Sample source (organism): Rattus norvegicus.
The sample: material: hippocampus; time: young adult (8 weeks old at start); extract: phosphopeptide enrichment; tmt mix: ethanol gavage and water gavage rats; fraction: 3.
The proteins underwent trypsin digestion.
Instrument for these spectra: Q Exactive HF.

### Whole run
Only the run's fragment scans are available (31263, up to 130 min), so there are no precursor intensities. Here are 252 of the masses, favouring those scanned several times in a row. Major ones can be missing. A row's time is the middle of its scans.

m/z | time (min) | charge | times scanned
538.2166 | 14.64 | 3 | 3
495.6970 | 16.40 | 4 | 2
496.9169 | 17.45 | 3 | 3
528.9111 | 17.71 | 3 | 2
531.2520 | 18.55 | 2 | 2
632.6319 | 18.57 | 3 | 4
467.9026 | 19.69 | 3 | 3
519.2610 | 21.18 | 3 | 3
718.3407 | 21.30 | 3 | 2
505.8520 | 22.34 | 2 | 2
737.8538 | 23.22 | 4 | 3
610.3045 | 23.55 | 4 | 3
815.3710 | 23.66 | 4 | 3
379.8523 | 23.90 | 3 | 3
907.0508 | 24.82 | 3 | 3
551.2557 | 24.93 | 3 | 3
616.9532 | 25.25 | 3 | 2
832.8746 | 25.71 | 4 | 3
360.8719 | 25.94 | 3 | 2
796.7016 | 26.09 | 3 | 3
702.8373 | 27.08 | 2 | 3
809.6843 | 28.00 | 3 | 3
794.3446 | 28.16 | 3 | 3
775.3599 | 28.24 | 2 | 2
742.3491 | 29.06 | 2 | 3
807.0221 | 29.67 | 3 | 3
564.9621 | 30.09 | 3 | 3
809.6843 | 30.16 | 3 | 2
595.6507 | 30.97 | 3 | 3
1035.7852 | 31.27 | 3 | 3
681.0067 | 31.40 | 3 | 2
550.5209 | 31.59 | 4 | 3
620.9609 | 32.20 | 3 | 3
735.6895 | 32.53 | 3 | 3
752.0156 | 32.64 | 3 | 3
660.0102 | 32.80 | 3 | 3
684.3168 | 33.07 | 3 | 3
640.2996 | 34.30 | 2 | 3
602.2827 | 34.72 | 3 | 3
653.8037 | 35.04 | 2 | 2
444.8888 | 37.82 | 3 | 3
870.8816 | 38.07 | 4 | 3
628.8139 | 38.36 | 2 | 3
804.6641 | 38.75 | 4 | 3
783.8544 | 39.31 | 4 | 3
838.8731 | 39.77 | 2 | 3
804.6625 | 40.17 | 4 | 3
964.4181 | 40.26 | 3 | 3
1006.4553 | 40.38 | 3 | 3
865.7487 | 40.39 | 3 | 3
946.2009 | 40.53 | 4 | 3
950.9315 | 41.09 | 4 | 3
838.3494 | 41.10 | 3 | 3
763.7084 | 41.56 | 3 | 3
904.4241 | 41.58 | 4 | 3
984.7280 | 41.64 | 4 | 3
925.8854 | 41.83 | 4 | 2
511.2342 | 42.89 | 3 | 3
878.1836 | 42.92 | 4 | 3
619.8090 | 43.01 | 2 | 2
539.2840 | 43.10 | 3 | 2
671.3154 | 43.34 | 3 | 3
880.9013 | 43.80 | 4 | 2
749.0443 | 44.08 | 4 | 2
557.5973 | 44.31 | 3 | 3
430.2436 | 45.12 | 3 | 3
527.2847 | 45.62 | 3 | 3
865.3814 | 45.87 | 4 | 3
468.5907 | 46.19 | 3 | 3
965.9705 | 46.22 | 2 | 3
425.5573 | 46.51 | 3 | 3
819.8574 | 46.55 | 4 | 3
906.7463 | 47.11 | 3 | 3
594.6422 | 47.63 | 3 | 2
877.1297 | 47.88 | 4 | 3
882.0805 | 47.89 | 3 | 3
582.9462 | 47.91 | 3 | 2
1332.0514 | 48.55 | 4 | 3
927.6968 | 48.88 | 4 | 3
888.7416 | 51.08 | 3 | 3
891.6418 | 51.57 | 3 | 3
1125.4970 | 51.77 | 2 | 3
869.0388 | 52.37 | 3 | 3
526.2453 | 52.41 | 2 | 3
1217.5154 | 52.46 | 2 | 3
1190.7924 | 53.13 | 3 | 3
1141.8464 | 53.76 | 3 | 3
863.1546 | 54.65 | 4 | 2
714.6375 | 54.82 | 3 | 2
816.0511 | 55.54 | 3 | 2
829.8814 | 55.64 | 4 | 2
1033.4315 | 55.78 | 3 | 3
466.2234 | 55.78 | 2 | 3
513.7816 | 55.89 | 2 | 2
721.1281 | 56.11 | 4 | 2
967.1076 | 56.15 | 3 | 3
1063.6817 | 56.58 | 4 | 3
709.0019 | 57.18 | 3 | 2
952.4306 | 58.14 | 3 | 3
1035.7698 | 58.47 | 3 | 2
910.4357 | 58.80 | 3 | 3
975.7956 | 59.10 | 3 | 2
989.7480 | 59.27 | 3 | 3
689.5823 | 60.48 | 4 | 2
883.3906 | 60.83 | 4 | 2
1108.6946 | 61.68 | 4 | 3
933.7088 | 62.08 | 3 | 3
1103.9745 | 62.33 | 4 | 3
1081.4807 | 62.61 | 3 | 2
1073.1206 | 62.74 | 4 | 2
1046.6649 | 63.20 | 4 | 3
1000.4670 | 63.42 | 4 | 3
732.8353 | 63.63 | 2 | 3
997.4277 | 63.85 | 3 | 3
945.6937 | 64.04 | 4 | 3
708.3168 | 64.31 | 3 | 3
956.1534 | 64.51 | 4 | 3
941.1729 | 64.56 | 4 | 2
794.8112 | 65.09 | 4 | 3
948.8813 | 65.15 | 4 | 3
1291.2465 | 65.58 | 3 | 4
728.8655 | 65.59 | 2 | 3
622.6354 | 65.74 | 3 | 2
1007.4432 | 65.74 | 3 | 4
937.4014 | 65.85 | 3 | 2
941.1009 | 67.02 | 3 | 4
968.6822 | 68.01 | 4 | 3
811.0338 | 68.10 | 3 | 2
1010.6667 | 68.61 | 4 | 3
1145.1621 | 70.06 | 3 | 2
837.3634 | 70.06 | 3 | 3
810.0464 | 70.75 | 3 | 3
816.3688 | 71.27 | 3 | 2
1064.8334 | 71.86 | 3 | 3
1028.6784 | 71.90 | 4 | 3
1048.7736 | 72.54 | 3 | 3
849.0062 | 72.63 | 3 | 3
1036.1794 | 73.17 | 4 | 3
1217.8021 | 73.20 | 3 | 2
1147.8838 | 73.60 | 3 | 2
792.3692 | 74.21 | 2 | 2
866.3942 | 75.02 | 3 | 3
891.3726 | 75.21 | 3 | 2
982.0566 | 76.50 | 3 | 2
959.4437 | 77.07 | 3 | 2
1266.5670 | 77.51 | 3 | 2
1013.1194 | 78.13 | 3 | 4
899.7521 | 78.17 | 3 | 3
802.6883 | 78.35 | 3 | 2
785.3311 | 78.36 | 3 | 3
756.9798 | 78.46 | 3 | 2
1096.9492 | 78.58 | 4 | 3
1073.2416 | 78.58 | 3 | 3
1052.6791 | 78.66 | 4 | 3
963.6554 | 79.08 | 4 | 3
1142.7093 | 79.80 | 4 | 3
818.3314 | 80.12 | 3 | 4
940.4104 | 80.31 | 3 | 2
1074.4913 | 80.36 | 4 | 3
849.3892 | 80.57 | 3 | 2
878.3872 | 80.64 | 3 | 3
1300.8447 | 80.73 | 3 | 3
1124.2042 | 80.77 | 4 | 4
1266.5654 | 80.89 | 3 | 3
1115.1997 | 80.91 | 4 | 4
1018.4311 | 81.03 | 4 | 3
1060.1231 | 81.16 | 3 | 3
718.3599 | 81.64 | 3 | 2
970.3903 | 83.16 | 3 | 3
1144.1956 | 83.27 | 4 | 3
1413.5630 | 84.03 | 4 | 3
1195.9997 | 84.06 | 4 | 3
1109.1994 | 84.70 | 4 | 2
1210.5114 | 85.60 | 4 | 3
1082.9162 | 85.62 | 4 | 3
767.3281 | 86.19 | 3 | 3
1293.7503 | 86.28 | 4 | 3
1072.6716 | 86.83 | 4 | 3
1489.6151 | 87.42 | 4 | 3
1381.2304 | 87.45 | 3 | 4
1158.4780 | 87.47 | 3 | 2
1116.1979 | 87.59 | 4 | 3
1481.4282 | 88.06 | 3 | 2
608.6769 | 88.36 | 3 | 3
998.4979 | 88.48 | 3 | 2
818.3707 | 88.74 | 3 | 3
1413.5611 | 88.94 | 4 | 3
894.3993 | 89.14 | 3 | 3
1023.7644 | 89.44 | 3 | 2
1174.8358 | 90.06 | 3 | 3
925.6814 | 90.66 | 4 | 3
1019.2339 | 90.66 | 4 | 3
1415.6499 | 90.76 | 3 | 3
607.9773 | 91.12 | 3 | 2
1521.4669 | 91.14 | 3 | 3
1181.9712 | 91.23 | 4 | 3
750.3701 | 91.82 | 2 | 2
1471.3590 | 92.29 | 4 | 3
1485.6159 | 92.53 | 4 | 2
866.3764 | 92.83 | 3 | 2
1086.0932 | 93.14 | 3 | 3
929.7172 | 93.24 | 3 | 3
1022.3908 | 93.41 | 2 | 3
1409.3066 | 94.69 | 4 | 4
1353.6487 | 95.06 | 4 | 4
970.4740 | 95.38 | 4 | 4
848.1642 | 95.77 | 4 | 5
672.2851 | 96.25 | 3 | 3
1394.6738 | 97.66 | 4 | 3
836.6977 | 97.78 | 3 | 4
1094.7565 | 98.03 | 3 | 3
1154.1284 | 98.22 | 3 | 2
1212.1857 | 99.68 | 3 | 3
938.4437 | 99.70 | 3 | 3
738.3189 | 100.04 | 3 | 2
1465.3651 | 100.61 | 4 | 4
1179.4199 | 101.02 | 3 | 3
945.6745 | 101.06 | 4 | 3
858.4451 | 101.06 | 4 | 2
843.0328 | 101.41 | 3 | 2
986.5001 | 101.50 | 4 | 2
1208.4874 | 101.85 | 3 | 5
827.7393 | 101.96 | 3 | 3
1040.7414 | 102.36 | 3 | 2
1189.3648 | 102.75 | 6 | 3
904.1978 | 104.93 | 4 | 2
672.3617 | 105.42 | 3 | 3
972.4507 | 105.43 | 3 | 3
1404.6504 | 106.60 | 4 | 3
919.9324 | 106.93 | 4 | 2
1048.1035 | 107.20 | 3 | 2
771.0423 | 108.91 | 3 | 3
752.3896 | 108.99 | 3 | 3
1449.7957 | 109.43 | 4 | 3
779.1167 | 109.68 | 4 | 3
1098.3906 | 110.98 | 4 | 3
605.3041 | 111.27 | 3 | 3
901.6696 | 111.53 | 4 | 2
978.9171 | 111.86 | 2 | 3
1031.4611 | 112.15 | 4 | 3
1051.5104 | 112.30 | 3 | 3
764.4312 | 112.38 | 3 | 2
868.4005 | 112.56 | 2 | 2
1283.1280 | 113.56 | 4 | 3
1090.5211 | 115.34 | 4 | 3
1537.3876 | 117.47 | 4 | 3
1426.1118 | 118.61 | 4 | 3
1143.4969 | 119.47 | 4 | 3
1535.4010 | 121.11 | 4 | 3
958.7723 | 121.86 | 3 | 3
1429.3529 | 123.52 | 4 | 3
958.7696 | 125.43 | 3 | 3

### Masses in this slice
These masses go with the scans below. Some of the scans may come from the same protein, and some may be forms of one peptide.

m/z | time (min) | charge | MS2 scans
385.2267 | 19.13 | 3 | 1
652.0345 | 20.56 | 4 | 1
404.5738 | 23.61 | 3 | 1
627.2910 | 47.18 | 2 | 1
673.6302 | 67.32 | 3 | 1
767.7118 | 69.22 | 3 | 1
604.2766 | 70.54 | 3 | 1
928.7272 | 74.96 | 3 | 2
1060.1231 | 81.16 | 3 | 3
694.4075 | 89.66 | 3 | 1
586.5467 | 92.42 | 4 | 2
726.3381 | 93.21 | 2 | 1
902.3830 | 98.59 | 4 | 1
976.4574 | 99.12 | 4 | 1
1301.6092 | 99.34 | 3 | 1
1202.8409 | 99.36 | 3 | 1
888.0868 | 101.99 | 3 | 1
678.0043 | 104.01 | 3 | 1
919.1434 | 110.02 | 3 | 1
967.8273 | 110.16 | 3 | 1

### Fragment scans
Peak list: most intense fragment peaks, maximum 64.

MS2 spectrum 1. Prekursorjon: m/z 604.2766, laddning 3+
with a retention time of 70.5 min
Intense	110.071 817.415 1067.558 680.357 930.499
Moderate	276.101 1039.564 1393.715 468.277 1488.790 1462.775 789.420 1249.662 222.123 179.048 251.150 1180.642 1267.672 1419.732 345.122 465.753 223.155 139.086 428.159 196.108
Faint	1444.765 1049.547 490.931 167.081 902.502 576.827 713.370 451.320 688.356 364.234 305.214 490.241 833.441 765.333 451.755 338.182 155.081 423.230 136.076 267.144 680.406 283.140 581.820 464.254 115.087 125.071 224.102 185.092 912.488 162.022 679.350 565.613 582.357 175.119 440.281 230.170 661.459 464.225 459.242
Ranking:
- (+304.21)-YPDHLHISTS(+79.97)PC(+57.02) | highly likely
From: Voltage-dependent calcium channel gamma-7 subunit (Cacng7, P62957)
Fragment assignments: immonium H at 110.07, immonium Y at 136.08, y1 at 179.05, internal HL-CO at 223.16, internal HL at 251.15, y2 at 276.10, cleaved tag at 305.21, internal HIS at 338.18, y3-H3PO4 at 345.12, internal LHI at 364.23, a1 at 440.28, b5++ at 465.75, b1 at 468.28, b7-H2O++ at 581.82, b3 at 680.36, internal PDHLHI at 713.37, a4 at 789.42, b4 at 817.42, a5 at 902.50, b5-H2O at 912.49, b5 at 930.50, a6 at 1039.56, b6-H2O at 1049.55, b6 at 1067.56, b7 at 1180.64, b8-H2O at 1249.66, b8 at 1267.67

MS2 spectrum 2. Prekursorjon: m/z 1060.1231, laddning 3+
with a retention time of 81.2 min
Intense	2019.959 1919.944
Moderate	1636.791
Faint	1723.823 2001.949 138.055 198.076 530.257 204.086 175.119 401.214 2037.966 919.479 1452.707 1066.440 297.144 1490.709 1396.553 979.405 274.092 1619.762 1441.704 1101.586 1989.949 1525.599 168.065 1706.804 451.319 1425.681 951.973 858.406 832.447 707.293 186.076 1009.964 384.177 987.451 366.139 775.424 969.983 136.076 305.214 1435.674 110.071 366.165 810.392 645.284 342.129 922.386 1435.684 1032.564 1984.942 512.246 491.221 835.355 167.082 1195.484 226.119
Ranking:
- (+304.21)-LENNGSIS(+79.97)PEDLESNESGSQSENSDR | highly likely
From: Isoform 2 of Protein unc-13 homolog B (Unc13b, Q62769-2) (or a close relative)
Fragment assignments: y1 at 175.12, cleaved tag at 305.21, y4 at 491.22, y6 at 707.29, b4 at 775.42, b5 at 832.45, y7 at 835.36, b6 at 919.48, y8 at 922.39, y9 at 979.41, b7 at 1032.56, y10 at 1066.44, b8-H3PO4 at 1101.59, y11 at 1195.48, y13 at 1396.55, y14 at 1525.60

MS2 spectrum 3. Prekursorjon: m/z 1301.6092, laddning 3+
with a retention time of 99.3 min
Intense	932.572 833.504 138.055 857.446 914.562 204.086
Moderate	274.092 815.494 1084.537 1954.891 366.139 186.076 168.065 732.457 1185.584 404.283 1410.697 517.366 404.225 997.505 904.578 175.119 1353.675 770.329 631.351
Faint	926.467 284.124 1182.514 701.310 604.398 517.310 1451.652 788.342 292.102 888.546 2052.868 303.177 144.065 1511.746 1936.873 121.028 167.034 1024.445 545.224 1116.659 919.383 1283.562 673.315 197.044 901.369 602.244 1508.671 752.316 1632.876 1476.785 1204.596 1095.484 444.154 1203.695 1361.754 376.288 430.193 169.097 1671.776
Ranking:
- (+304.21)-VLSQTVPSSGTN(+0.98)GVSMPADC(+57.02)TGPATSAS(+79.97)PENLTQR | highly likely
From: Ran-binding protein 3 (Ranbp3, A0A8I5ZVI9)
Fragment assignments: internal PA at 169.10, y1 at 175.12, internal PAD at 284.12, y2 at 303.18, a1 at 376.29, y3 at 404.23, b1 at 404.28, internal PSSGT at 430.19, internal PADC(+57.02) at 444.15, y4 at 517.31, b2 at 517.37, b3 at 604.40, y5 at 631.35, b4 at 732.46, b5-H2O at 815.49, b5 at 833.50, y7 at 857.45, a6 at 904.58, b6-H2O at 914.56, y8-H3PO4 at 926.47, b6 at 932.57, y9-H3PO4 at 997.51, y8 at 1024.45, y10-H3PO4 at 1084.54, y9 at 1095.48, b8 at 1116.66, y10 at 1182.51, y11-H3PO4 at 1185.58, b9 at 1203.70, y11 at 1283.56, y13-H3PO4 at 1353.68, b11 at 1361.75, y14-H3PO4 at 1410.70, y13 at 1451.65, b12 at 1476.79, y14 at 1508.67, y15-H3PO4 at 1511.75, b14 at 1632.88, y16-H3PO4 at 1671.78, y19-H3PO4 at 1954.89, y19 at 2052.87

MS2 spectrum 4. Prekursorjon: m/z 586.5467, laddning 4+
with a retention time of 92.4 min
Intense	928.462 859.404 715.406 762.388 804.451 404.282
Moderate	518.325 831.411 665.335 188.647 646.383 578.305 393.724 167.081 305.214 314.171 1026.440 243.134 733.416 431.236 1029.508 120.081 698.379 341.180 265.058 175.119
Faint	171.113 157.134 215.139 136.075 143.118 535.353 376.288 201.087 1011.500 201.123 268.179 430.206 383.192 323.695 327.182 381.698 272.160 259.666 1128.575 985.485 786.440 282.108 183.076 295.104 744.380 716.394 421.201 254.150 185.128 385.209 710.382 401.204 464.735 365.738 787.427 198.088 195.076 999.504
Ranking:
- (+304.21)-VNQSALEAVTPS(+79.97)PSFQQR | almost certain
From: Adaptor protein, phosphotyrosine interacting with PH domain and leucine zipper 1 (Appl1, A0ABK0M7T7)
Fragment assignments: immonium F at 120.08, internal AV-CO at 143.12, internal AL-CO at 157.13, internal AV at 171.11, y1 at 175.12, internal EA-H2O at 183.08, internal AL at 185.13, internal EA at 201.09, internal VT at 201.12, internal LE-CO at 215.14, internal LE at 243.13, internal SAL-H2O at 254.15, internal PS(+79.97) at 265.06, internal SAL at 272.16, cleaved tag at 305.21, internal ALE at 314.17, a1 at 376.29, y6++ at 381.70, internal ALEA at 385.21, internal SALE at 401.20, b1 at 404.28, y3 at 431.24, y8-H3PO4++ at 464.74, b2 at 518.33, y4 at 578.31, b3 at 646.38, y5 at 665.34, b4-H2O at 715.41, b4-NH3 at 716.39, b4 at 733.42, y6-H2O at 744.38, y6 at 762.39, b5-H2O at 786.44, b5-NH3 at 787.43, b5 at 804.45, y7-H3PO4 at 831.41, y8-H3PO4 at 928.46, y8 at 1026.44, y9-H3PO4 at 1029.51, y10-H3PO4 at 1128.58

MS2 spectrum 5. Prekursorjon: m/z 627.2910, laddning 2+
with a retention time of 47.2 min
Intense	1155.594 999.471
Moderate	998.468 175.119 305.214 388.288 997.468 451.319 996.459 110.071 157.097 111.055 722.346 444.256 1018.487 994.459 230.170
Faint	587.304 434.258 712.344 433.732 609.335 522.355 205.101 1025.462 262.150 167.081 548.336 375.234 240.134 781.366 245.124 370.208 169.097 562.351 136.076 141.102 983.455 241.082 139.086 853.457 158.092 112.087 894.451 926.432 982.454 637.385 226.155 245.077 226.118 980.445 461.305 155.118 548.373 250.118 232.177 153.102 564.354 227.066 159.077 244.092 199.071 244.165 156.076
Ranking:
- (+304.21)-EYDS(+79.97)ISR | almost certain
From: Alpha-soluble NSF attachment protein (Napa, P54921)
Fragment assignments: immonium R-NH3 at 112.09, immonium Y at 136.08, y1-NH3 at 158.09, y1 at 175.12, y2-NH3 at 245.12, y2 at 262.15, cleaved tag at 305.21, y3 at 375.23, b1 at 434.26, y4-H3PO4 at 444.26, b3 at 712.34, y6-H3PO4 at 722.35, b4-H3PO4 at 781.37, b5-H3PO4 at 894.45

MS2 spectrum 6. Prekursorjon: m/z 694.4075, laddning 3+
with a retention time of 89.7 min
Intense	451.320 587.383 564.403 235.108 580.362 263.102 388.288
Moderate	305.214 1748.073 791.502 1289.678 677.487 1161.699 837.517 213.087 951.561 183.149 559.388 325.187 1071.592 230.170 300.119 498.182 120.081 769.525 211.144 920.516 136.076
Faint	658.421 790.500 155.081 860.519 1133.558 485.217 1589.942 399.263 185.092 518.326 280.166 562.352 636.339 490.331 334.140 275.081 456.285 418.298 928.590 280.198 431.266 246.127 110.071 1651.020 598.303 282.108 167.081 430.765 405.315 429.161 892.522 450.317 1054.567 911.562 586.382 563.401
Ranking:
- DFAPGK(+304.21)PLNC(+57.02)IIK(+304.21) | almost certain
From: Aconitate hydratase, mitochondrial (Aco2, Q9ER34)
Fragment assignments: immonium F at 120.08, internal PG at 155.08, internal PL-CO at 183.15, internal PL at 211.14, a2 at 235.11, b2 at 263.10, internal NC(+57.02) at 275.08, cleaved tag at 305.21, internal PLN at 325.19, b3 at 334.14, y1 at 451.32, internal PLNC(+57.02) at 485.22, internal GK(+304.21) at 490.33, y2 at 564.40, internal PGK(+304.21) at 587.38, internal PLNC(+57.02)I at 598.30, internal APGK(+304.21) at 658.42, y3 at 677.49, y4 at 837.52, a6 at 892.52, internal PGK(+304.21)PLN at 911.56, b6 at 920.52, y5 at 951.56, y7 at 1161.70, y9 at 1651.02, y10 at 1748.07

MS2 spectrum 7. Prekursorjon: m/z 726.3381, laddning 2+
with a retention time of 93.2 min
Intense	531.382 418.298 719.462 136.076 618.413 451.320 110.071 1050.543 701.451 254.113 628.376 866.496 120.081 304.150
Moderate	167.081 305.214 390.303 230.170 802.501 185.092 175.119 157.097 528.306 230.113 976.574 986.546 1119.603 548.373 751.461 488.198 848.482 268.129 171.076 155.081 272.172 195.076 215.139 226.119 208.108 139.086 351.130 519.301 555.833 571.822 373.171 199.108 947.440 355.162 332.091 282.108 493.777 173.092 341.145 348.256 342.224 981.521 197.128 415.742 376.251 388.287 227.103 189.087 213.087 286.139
Ranking:
- (+304.21)-ILSTM(+15.99)DS(+79.97)PST | almost certain
From: Acetyl-CoA carboxylase 1 (Acaca, P11497)
Fragment assignments: y2-H2O at 189.09, y3-H2O at 286.14, y3 at 304.15, cleaved tag at 305.21, y4-H3PO4 at 373.17, a1 at 390.30, b1 at 418.30, y5-H3PO4 at 488.20, b2 at 531.38, b3 at 618.41, b4-H2O at 701.45, b4 at 719.46, b5-CH4SO at 802.50, b5-H2O at 848.48, b5 at 866.50, b6 at 981.52, b7-H3PO4 at 1050.54

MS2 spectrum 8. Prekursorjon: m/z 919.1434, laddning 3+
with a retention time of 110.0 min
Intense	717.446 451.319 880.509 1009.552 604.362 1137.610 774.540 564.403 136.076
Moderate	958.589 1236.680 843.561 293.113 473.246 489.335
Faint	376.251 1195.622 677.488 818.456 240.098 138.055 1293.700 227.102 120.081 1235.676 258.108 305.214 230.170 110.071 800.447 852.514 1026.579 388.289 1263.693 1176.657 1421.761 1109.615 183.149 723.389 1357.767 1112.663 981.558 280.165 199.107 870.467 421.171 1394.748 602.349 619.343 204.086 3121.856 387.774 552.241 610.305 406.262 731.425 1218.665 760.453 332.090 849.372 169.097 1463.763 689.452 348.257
Ranking:
- (+304.21)-AIDIYEQVGTSAM(+15.99)DS(+79.97)PLLK(+304.21) | almost certain
From: Alpha-soluble NSF attachment protein (Napa, P54921)
Fragment assignments: immonium Y at 136.08, internal EQ-H2O at 240.10, internal EQ at 258.11, internal YE at 293.11, cleaved tag at 305.21, a1 at 348.26, b1 at 376.25, y4++ at 387.77, internal YEQ at 421.17, y1 at 451.32, b2 at 489.34, y2 at 564.40, b3 at 604.36, y3 at 677.49, a4 at 689.45, b4 at 717.45, y4 at 774.54, y5-H3PO4 at 843.56, a5 at 852.51, b5 at 880.51, y6-H3PO4 at 958.59, a6 at 981.56, b6 at 1009.55, a7 at 1109.62, b7 at 1137.61, y8-H3PO4 at 1176.66, b8-H2O at 1218.67, b8 at 1236.68, y9-H3PO4 at 1263.69, b9 at 1293.70, b10 at 1394.75, y11-H3PO4 at 1421.76, b11-H2O at 1463.76

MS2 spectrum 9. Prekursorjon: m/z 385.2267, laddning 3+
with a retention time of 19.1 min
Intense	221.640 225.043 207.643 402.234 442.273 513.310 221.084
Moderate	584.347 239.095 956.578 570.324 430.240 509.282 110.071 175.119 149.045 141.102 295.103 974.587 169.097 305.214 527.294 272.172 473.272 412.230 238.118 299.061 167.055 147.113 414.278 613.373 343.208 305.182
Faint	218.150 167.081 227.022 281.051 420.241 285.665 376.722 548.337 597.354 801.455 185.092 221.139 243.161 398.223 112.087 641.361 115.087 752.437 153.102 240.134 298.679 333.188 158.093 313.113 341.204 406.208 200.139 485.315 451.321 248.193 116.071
Ranking: unknown

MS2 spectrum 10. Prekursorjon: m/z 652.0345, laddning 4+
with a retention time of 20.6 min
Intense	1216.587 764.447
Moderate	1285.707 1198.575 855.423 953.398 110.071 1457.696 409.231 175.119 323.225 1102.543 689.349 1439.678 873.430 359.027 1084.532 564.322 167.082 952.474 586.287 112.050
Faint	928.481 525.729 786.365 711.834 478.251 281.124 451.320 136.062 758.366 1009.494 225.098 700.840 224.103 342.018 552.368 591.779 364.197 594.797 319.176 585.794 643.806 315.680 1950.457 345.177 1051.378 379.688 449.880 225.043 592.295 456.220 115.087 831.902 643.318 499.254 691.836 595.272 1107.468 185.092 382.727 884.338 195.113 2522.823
Ranking:
- (+304.21)-HSTPSNSSNPSGPPS(+79.97)PNS(+79.97)PHR | almost certain
From: Serine/threonine-protein kinase MRCK beta (Cdc42bpb, Q7TT49)
Fragment assignments: immonium H at 110.07, internal PS-H2O at 167.08, y1 at 175.12, internal PS at 185.09, internal PP at 195.11, b3++ at 315.68, y6-H3PO4++ at 345.18, y3 at 409.23, y4-H3PO4 at 478.25, b7-H2O++ at 499.25, y9-H3PO4++ at 525.73, y5-H3PO4 at 592.30, y6-H3PO4 at 689.35, b11-H2O++ at 691.84, b11++ at 700.84, b6 at 928.48, y8-H3PO4 at 953.40, y8 at 1051.38, b8-H2O at 1084.53, b8 at 1102.54, y10-H3PO4 at 1107.47, b9-H2O at 1198.58, b9 at 1216.59, b12-H2O at 1439.68, b12 at 1457.70

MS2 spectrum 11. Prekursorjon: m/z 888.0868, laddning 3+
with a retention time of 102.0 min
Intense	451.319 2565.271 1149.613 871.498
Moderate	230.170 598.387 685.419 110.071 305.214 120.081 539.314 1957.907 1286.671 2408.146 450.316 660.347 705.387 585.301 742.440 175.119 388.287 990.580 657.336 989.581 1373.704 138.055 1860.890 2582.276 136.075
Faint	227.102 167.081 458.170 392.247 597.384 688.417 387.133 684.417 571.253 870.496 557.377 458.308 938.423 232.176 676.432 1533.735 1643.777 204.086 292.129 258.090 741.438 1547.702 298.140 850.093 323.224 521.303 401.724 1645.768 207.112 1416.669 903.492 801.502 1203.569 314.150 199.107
Ranking:
- (+304.21)-SFPS(+79.97)PTQC(+57.02)SHC(+57.02)TSLMVGLIR | almost certain
From: Serine/threonine-protein kinase MRCK beta (Cdc42bpb, Q7TT49)
Fragment assignments: immonium H at 110.07, immonium F at 120.08, y1 at 175.12, cleaved tag at 305.21, b1 at 392.25, y4 at 458.31, b2-H2O at 521.30, b2 at 539.31, y5 at 557.38, y6 at 688.42, b4-H3PO4 at 705.39, y7 at 801.50, b6-H3PO4 at 903.49, y9 at 989.58, y10 at 1149.61, y11 at 1286.67, y12 at 1373.70, y13 at 1533.74, y14-H2O at 1643.78

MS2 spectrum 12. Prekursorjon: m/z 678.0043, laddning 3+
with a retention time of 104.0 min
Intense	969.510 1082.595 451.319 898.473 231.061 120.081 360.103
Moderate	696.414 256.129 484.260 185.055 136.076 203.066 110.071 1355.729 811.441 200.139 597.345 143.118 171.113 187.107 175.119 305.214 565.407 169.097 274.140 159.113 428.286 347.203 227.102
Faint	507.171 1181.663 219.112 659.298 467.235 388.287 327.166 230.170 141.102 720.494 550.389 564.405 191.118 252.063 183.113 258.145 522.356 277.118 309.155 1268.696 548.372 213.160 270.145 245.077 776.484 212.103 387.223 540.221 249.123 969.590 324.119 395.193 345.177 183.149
Ranking:
- DDEFAVSSVLASDVIHATR | almost certain
From: Serine/threonine-protein kinase MRCK beta (Cdc42bpb, Q7TT49)
Fragment assignments: immonium H at 110.07, immonium F at 120.08, internal AV-CO at 143.12, internal VS-CO at 159.11, internal VS-H2O at 169.10, internal AV at 171.11, y1 at 175.12, internal VS at 187.11, internal FA-CO at 191.12, a2 at 203.07, internal VL at 213.16, internal FA at 219.11, b2 at 231.06, internal DE at 245.08, internal EF-CO at 249.12, internal VSS-H2O at 256.13, internal AVS at 258.15, internal VSS at 274.14, internal EF at 277.12, internal AVSS at 345.18, y3 at 347.20, b3 at 360.10, internal SSVL at 387.22, y4-NH3 at 467.24, y4 at 484.26, b4 at 507.17, y5 at 597.35, y6 at 696.41, y7 at 811.44, y8 at 898.47, y9 at 969.51, y10 at 1082.60, y11 at 1181.66, y12 at 1268.70, y13 at 1355.73

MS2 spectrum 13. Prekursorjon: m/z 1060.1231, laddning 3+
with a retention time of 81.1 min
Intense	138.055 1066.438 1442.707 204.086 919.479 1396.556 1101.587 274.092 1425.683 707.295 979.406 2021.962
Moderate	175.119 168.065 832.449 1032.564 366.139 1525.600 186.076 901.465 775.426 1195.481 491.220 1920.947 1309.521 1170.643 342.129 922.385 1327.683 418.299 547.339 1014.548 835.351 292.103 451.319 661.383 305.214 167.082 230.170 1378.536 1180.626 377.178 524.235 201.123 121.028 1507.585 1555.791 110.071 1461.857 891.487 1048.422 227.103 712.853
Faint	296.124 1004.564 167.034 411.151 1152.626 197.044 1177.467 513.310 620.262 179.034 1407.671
The same precursor as scan 2 and at about the same time. Shared peaks include scan 2's y6, y7, y8, y9, y10, y11, y13 and y14.
Ranking:
- (+304.21)-LENNGSIS(+79.97)PEDLESNESGSQSENSDR | almost certain
From: Isoform 2 of Protein unc-13 homolog B (Unc13b, Q62769-2) (or a close relative)
Fragment assignments: y1 at 175.12, internal SI at 201.12, internal PE at 227.10, cleaved tag at 305.21, internal PED at 342.13, y3 at 377.18, b1 at 418.30, y4 at 491.22, b2 at 547.34, y5 at 620.26, b3 at 661.38, y6 at 707.30, b4 at 775.43, b5 at 832.45, y7 at 835.35, a6 at 891.49, b6-H2O at 901.47, b6 at 919.48, y8 at 922.39, y9 at 979.41, a7 at 1004.56, b7-H2O at 1014.55, b7 at 1032.56, y10-H2O at 1048.42, y10 at 1066.44, b8-H3PO4 at 1101.59, y11-H2O at 1177.47, y11 at 1195.48, y12 at 1309.52, b10-H3PO4 at 1327.68, y13-H2O at 1378.54, y13 at 1396.56, b11-H3PO4 at 1442.71, y14-H2O at 1507.59, y14 at 1525.60, b12-H3PO4 at 1555.79

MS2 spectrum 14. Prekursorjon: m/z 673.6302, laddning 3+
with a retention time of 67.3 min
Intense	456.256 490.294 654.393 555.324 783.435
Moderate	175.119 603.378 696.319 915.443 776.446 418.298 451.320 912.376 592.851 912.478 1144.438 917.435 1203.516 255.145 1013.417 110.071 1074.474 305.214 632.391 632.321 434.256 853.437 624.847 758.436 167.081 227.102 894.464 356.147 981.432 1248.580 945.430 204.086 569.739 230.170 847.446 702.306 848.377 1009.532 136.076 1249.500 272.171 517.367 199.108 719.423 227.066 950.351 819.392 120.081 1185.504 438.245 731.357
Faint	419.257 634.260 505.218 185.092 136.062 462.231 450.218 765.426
Ranking:
- (+304.21)-EM(+15.99)DM(+15.99)S(+79.97)PEEVVPSPR | almost certain
From: E3 ubiquitin-protein ligase TRIM32 (Trim32, Q66H79)
Fragment assignments: y1 at 175.12, y2-NH3 at 255.15, y2 at 272.17, cleaved tag at 305.21, internal PEE at 356.15, b1 at 434.26, y4-H2O at 438.25, y4 at 456.26, y5 at 555.32, b3-CH4SO at 632.32, y6 at 654.39, b3 at 696.32, y7-H2O at 765.43, y7 at 783.44, y8-H2O at 894.46, b5-H3PO4 at 912.38, y8 at 912.48, y9 at 1009.53

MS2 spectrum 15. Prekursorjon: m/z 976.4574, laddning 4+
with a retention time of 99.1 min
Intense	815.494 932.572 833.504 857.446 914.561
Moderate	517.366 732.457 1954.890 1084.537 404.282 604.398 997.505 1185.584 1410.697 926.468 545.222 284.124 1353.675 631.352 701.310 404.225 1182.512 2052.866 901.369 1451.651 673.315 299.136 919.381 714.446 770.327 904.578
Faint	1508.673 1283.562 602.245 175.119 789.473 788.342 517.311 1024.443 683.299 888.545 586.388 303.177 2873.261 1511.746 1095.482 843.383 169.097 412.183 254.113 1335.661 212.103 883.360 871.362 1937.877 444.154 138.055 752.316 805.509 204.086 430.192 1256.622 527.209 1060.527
Same neutral mass as scan 3, in a different charge state and at about the same time. Recurring here: that scan's y7, y8, y9, y10, y11, y13, y14 and y19.
Ranking:
- (+304.21)-VLSQTVPSSGTN(+0.98)GVSMPADC(+57.02)TGPATSAS(+79.97)PENLTQR | highly likely
From: Ran-binding protein 3 (Ranbp3, A0A8I5ZVI9)
Fragment assignments: internal PA at 169.10, y1 at 175.12, internal PAD at 284.12, y2 at 303.18, y3 at 404.23, b1 at 404.28, internal PSSGT at 430.19, internal PADC(+57.02) at 444.15, y4 at 517.31, b2 at 517.37, internal PSSGTN(+0.98) at 545.22, b3-H2O at 586.39, b3 at 604.40, y5 at 631.35, b4-H2O at 714.45, b4 at 732.46, a5 at 805.51, b5-H2O at 815.49, b5 at 833.50, y7 at 857.45, a6 at 904.58, b6-H2O at 914.56, y8-H3PO4 at 926.47, b6 at 932.57, y9-H3PO4 at 997.51, y8 at 1024.44, y10-H3PO4 at 1084.54, y9 at 1095.48, y10 at 1182.51, y11-H3PO4 at 1185.58, y12-H3PO4 at 1256.62, y11 at 1283.56, y13-H3PO4 at 1353.68, y14-H3PO4 at 1410.70, y13 at 1451.65, y14 at 1508.67, y15-H3PO4 at 1511.75, y19-H3PO4 at 1954.89, y19 at 2052.87, y29-H3PO4 at 2873.26

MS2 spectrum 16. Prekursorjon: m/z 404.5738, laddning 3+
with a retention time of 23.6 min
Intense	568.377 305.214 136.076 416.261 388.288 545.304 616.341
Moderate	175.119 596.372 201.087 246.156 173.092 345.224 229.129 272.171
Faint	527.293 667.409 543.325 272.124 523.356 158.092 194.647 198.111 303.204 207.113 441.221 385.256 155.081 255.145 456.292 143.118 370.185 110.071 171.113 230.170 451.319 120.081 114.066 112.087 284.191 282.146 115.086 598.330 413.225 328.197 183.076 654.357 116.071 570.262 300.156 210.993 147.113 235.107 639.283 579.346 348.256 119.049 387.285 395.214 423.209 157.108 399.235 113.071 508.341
Ranking:
- K(+304.21)YAEAVAR | more likely than not
- (+304.21)-KYAEAVAR | less likely
From: Phosphoglycerate kinase 1 (Pgk1, P16617)
Fragment assignments (top candidate): immonium R-NH3 at 112.09, immonium Y at 136.08, internal AV-CO at 143.12, y1-H2O at 157.11, y1-NH3 at 158.09, internal AV at 171.11, internal AE-CO at 173.09, y1 at 175.12, internal AE-H2O at 183.08, internal AE at 201.09, internal YA-CO at 207.11, y2-NH3 at 229.13, internal YA at 235.11, y2 at 246.16, internal AEA at 272.12, internal EAV-H2O at 282.15, internal EAV at 300.16, cleaved tag at 305.21, y3-NH3 at 328.20, y3 at 345.22, y4-NH3 at 399.24, y4 at 416.26, y5-H2O at 527.29, y5 at 545.30, a2 at 568.38, b2-NH3 at 579.35, b2 at 596.37, y6-H2O at 598.33, y6 at 616.34, b3 at 667.41

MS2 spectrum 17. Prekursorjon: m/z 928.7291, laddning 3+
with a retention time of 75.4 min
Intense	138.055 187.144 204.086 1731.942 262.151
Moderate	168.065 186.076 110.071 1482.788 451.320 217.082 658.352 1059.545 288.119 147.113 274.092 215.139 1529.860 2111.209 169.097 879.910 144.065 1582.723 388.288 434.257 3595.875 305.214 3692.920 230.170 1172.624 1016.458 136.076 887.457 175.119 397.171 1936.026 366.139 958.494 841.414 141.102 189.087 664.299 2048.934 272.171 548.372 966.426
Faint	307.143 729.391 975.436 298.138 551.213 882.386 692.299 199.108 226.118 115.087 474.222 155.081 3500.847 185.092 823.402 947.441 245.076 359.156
Ranking: none found

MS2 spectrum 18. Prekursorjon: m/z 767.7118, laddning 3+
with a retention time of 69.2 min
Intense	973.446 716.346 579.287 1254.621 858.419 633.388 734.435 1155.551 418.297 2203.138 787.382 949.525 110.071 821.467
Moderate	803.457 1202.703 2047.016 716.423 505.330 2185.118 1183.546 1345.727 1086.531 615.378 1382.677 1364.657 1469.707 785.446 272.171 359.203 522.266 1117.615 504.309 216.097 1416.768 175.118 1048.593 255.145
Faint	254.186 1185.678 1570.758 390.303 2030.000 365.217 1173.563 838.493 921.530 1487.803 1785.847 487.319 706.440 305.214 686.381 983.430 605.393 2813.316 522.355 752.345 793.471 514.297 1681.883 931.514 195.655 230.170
Ranking:
- (+304.21)-ISQTSQVS(+79.97)IDAAHGYSPR | almost certain
From: Ryanodine receptor 2 (Ryr2, B0LPN4)
Fragment assignments: immonium H at 110.07, y1 at 175.12, internal SQ at 216.10, y2-NH3 at 255.15, y2 at 272.17, cleaved tag at 305.21, y3 at 359.20, a1 at 390.30, b1 at 418.30, b2-H2O at 487.32, b2 at 505.33, y4 at 522.27, y5 at 579.29, a3 at 605.39, b3-H2O at 615.38, b3 at 633.39, a4 at 706.44, y6 at 716.35, b4-H2O at 716.42, b4 at 734.44, y7 at 787.38, a5 at 793.47, b5-H2O at 803.46, b5 at 821.47, y8 at 858.42, a6 at 921.53, b6-H2O at 931.51, b6 at 949.53, y9 at 973.45, b7 at 1048.59, y10 at 1086.53, b8-H3PO4 at 1117.62, y11-H3PO4 at 1155.55, y12-H3PO4 at 1254.62, b10-H3PO4 at 1345.73, y13-H3PO4 at 1382.68, b11-H3PO4 at 1416.77, y14-H3PO4 at 1469.71, b12-H3PO4 at 1487.80, y15-H3PO4 at 1570.76, b14-H3PO4 at 1681.88, y17-H3PO4 at 1785.85

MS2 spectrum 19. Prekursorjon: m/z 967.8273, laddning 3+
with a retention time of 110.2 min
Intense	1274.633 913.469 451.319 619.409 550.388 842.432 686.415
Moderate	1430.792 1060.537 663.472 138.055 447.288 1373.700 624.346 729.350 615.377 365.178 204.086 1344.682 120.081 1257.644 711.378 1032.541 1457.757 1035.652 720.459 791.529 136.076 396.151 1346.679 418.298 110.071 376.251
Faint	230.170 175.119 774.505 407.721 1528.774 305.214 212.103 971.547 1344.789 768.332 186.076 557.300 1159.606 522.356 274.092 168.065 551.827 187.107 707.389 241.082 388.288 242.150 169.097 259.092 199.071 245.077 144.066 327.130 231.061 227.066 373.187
Ranking:
- (+304.21)-DHGDLAFVDVPNDS(+79.97)PFQIVK(+304.21) | almost certain
From: Arginase-1 (Arg1, P07824)
Fragment assignments: immonium H at 110.07, immonium F at 120.08, internal PN at 212.10, internal QI at 242.15, cleaved tag at 305.21, internal PND at 327.13, b4++ at 365.18, internal PFQ at 373.19, y1 at 451.32, y2 at 550.39, b2 at 557.30, y3 at 663.47, b4 at 729.35, y4-NH3 at 774.51, y4 at 791.53, b5 at 842.43, b6 at 913.47, a7 at 1032.54, y6 at 1035.65, b7 at 1060.54, b8 at 1159.61, b9 at 1274.63, b10 at 1373.70, y10-H3PO4 at 1430.79, y10 at 1528.77

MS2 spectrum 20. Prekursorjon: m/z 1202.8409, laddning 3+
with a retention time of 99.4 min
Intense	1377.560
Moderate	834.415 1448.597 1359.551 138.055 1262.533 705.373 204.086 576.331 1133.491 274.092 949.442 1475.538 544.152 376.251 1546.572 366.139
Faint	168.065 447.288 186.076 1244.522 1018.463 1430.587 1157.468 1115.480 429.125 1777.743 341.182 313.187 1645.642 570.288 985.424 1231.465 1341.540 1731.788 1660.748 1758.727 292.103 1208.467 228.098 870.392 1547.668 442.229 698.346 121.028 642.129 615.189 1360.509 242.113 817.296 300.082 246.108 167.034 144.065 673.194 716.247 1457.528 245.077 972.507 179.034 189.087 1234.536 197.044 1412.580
Ranking:
- (+304.21)-AAEEEDS(+79.97)DEDAVLAPSGVTGAGAGDDGDGQATGST | highly likely
From: Ran-binding protein 3 (Ranbp3, A0A8I5ZVI9)
Fragment assignments: y2-H2O at 189.09, internal PSG at 242.11, internal ED at 245.08, y3-H2O at 246.11, internal PSGV at 341.18, b1 at 376.25, internal PSGVT at 442.23, b2 at 447.29, b3 at 576.33, b4 at 705.37, b5 at 834.42, b6 at 949.44, b7-H3PO4 at 1018.46, b8-H3PO4 at 1133.49, y14 at 1208.47, b8 at 1231.47, b9-H3PO4 at 1262.53, b9 at 1360.51, b10-H3PO4 at 1377.56, b11-H3PO4 at 1448.60, b10-H2O at 1457.53, b10 at 1475.54, b11 at 1546.57, b12-H3PO4 at 1547.67, b12 at 1645.64, b13-H3PO4 at 1660.75, b14-H3PO4 at 1731.79, b13 at 1758.73, y21 at 1777.74

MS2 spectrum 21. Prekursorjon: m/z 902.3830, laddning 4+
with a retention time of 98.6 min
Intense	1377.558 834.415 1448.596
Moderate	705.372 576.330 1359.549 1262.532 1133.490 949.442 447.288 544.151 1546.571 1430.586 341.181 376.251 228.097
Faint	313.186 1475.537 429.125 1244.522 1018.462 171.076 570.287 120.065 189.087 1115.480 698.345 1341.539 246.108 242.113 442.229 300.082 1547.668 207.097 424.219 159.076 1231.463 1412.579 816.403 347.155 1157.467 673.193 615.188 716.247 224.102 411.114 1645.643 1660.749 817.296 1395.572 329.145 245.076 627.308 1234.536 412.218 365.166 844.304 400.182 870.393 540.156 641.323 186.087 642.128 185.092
The same neutral mass as scan 20, in a different charge state. The peaks in common include that scan's b3, b4, b5, b6, b8, b10, b11 and b12.
Ranking:
- (+304.21)-AAEEEDS(+79.97)DEDAVLAPSGVTGAGAGDDGDGQATGST | highly likely
From: Ran-binding protein 3 (Ranbp3, A0A8I5ZVI9)
Fragment assignments: y1 at 120.07, internal TG at 159.08, internal PS at 185.09, internal GQ at 186.09, y2-H2O at 189.09, y2 at 207.10, internal PSG-H2O at 224.10, internal PSG at 242.11, internal ED at 245.08, y3-H2O at 246.11, internal PSGV at 341.18, y4-H2O at 347.16, y4 at 365.17, b1 at 376.25, internal PSGVT at 442.23, b2 at 447.29, b3 at 576.33, b4 at 705.37, b5-H2O at 816.40, b5 at 834.42, b6 at 949.44, b7-H3PO4 at 1018.46, b8-H3PO4 at 1133.49, b8 at 1231.46, b9-H3PO4 at 1262.53, b10-H3PO4 at 1377.56, b11-H3PO4 at 1448.60, b10 at 1475.54, b11 at 1546.57, b12-H3PO4 at 1547.67, b12 at 1645.64, b13-H3PO4 at 1660.75

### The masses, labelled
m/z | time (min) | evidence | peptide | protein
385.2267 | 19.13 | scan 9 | unknown | -
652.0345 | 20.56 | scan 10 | (+304.21)-HSTPSNSSNPSGPPS(+79.97)PNS(+79.97)PHR | Cdc42bpb
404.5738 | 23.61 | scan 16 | K(+304.21)YAEAVAR (site uncertain) | Pgk1
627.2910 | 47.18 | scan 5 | (+304.21)-EYDS(+79.97)ISR | Napa
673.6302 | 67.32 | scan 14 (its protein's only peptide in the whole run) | (+304.21)-EM(+15.99)DM(+15.99)S(+79.97)PEEVVPSPR | Trim32 (rests on one peptide)
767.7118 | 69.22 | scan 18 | (+304.21)-ISQTSQVS(+79.97)IDAAHGYSPR | Ryr2
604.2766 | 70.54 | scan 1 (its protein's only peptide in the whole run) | (+304.21)-YPDHLHISTS(+79.97)PC(+57.02) | Cacng7 (rests on one peptide)
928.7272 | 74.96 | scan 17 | unknown | -
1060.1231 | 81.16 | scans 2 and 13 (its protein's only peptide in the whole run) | (+304.21)-LENNGSIS(+79.97)PEDLESNESGSQSENSDR | Unc13b (or a close relative) (rests on one peptide)
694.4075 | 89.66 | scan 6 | DFAPGK(+304.21)PLNC(+57.02)IIK(+304.21) | Aco2
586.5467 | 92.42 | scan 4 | (+304.21)-VNQSALEAVTPS(+79.97)PSFQQR | Appl1
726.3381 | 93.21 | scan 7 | (+304.21)-ILSTM(+15.99)DS(+79.97)PST | Acaca
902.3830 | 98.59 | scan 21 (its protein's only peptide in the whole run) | (+304.21)-AAEEEDS(+79.97)DEDAVLAPSGVTGAGAGDDGDGQATGST | Ranbp3 (rests on one peptide)
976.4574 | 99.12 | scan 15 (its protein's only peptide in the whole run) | (+304.21)-VLSQTVPSSGTN(+0.98)GVSMPADC(+57.02)TGPATSAS(+79.97)PENLTQR | Ranbp3 (rests on one peptide)
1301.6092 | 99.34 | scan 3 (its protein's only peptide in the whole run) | (+304.21)-VLSQTVPSSGTN(+0.98)GVSMPADC(+57.02)TGPATSAS(+79.97)PENLTQR | Ranbp3 (rests on one peptide)
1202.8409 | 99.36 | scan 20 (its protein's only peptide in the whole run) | (+304.21)-AAEEEDS(+79.97)DEDAVLAPSGVTGAGAGDDGDGQATGST | Ranbp3 (rests on one peptide)
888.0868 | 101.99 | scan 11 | (+304.21)-SFPS(+79.97)PTQC(+57.02)SHC(+57.02)TSLMVGLIR | Cdc42bpb
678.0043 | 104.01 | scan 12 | DDEFAVSSVLASDVIHATR | Cdc42bpb
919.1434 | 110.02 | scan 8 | (+304.21)-AIDIYEQVGTSAM(+15.99)DS(+79.97)PLLK(+304.21) | Napa
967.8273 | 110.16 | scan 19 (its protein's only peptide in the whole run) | (+304.21)-DHGDLAFVDVPNDS(+79.97)PFQIVK(+304.21) | Arg1 (rests on one peptide)

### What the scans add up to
- Scans 3, 15, 20 and 21: 2 peptides of Ran-binding protein 3 (Ranbp3, A0A8I5ZVI9). These scans cover residues 214-248 and 560-594 of its 594 residues.
- Scans 5 and 8: 2 peptides of Alpha-soluble NSF attachment protein (Napa, P54921). These scans cover residues 181-199 and 265-271 of its 295 residues.
- Scans 10, 11 and 12: 3 peptides of Serine/threonine-protein kinase MRCK beta (Cdc42bpb, Q7TT49). These scans cover residues 1033-1052, 1152-1170 and 1678-1698 of its 1713 residues.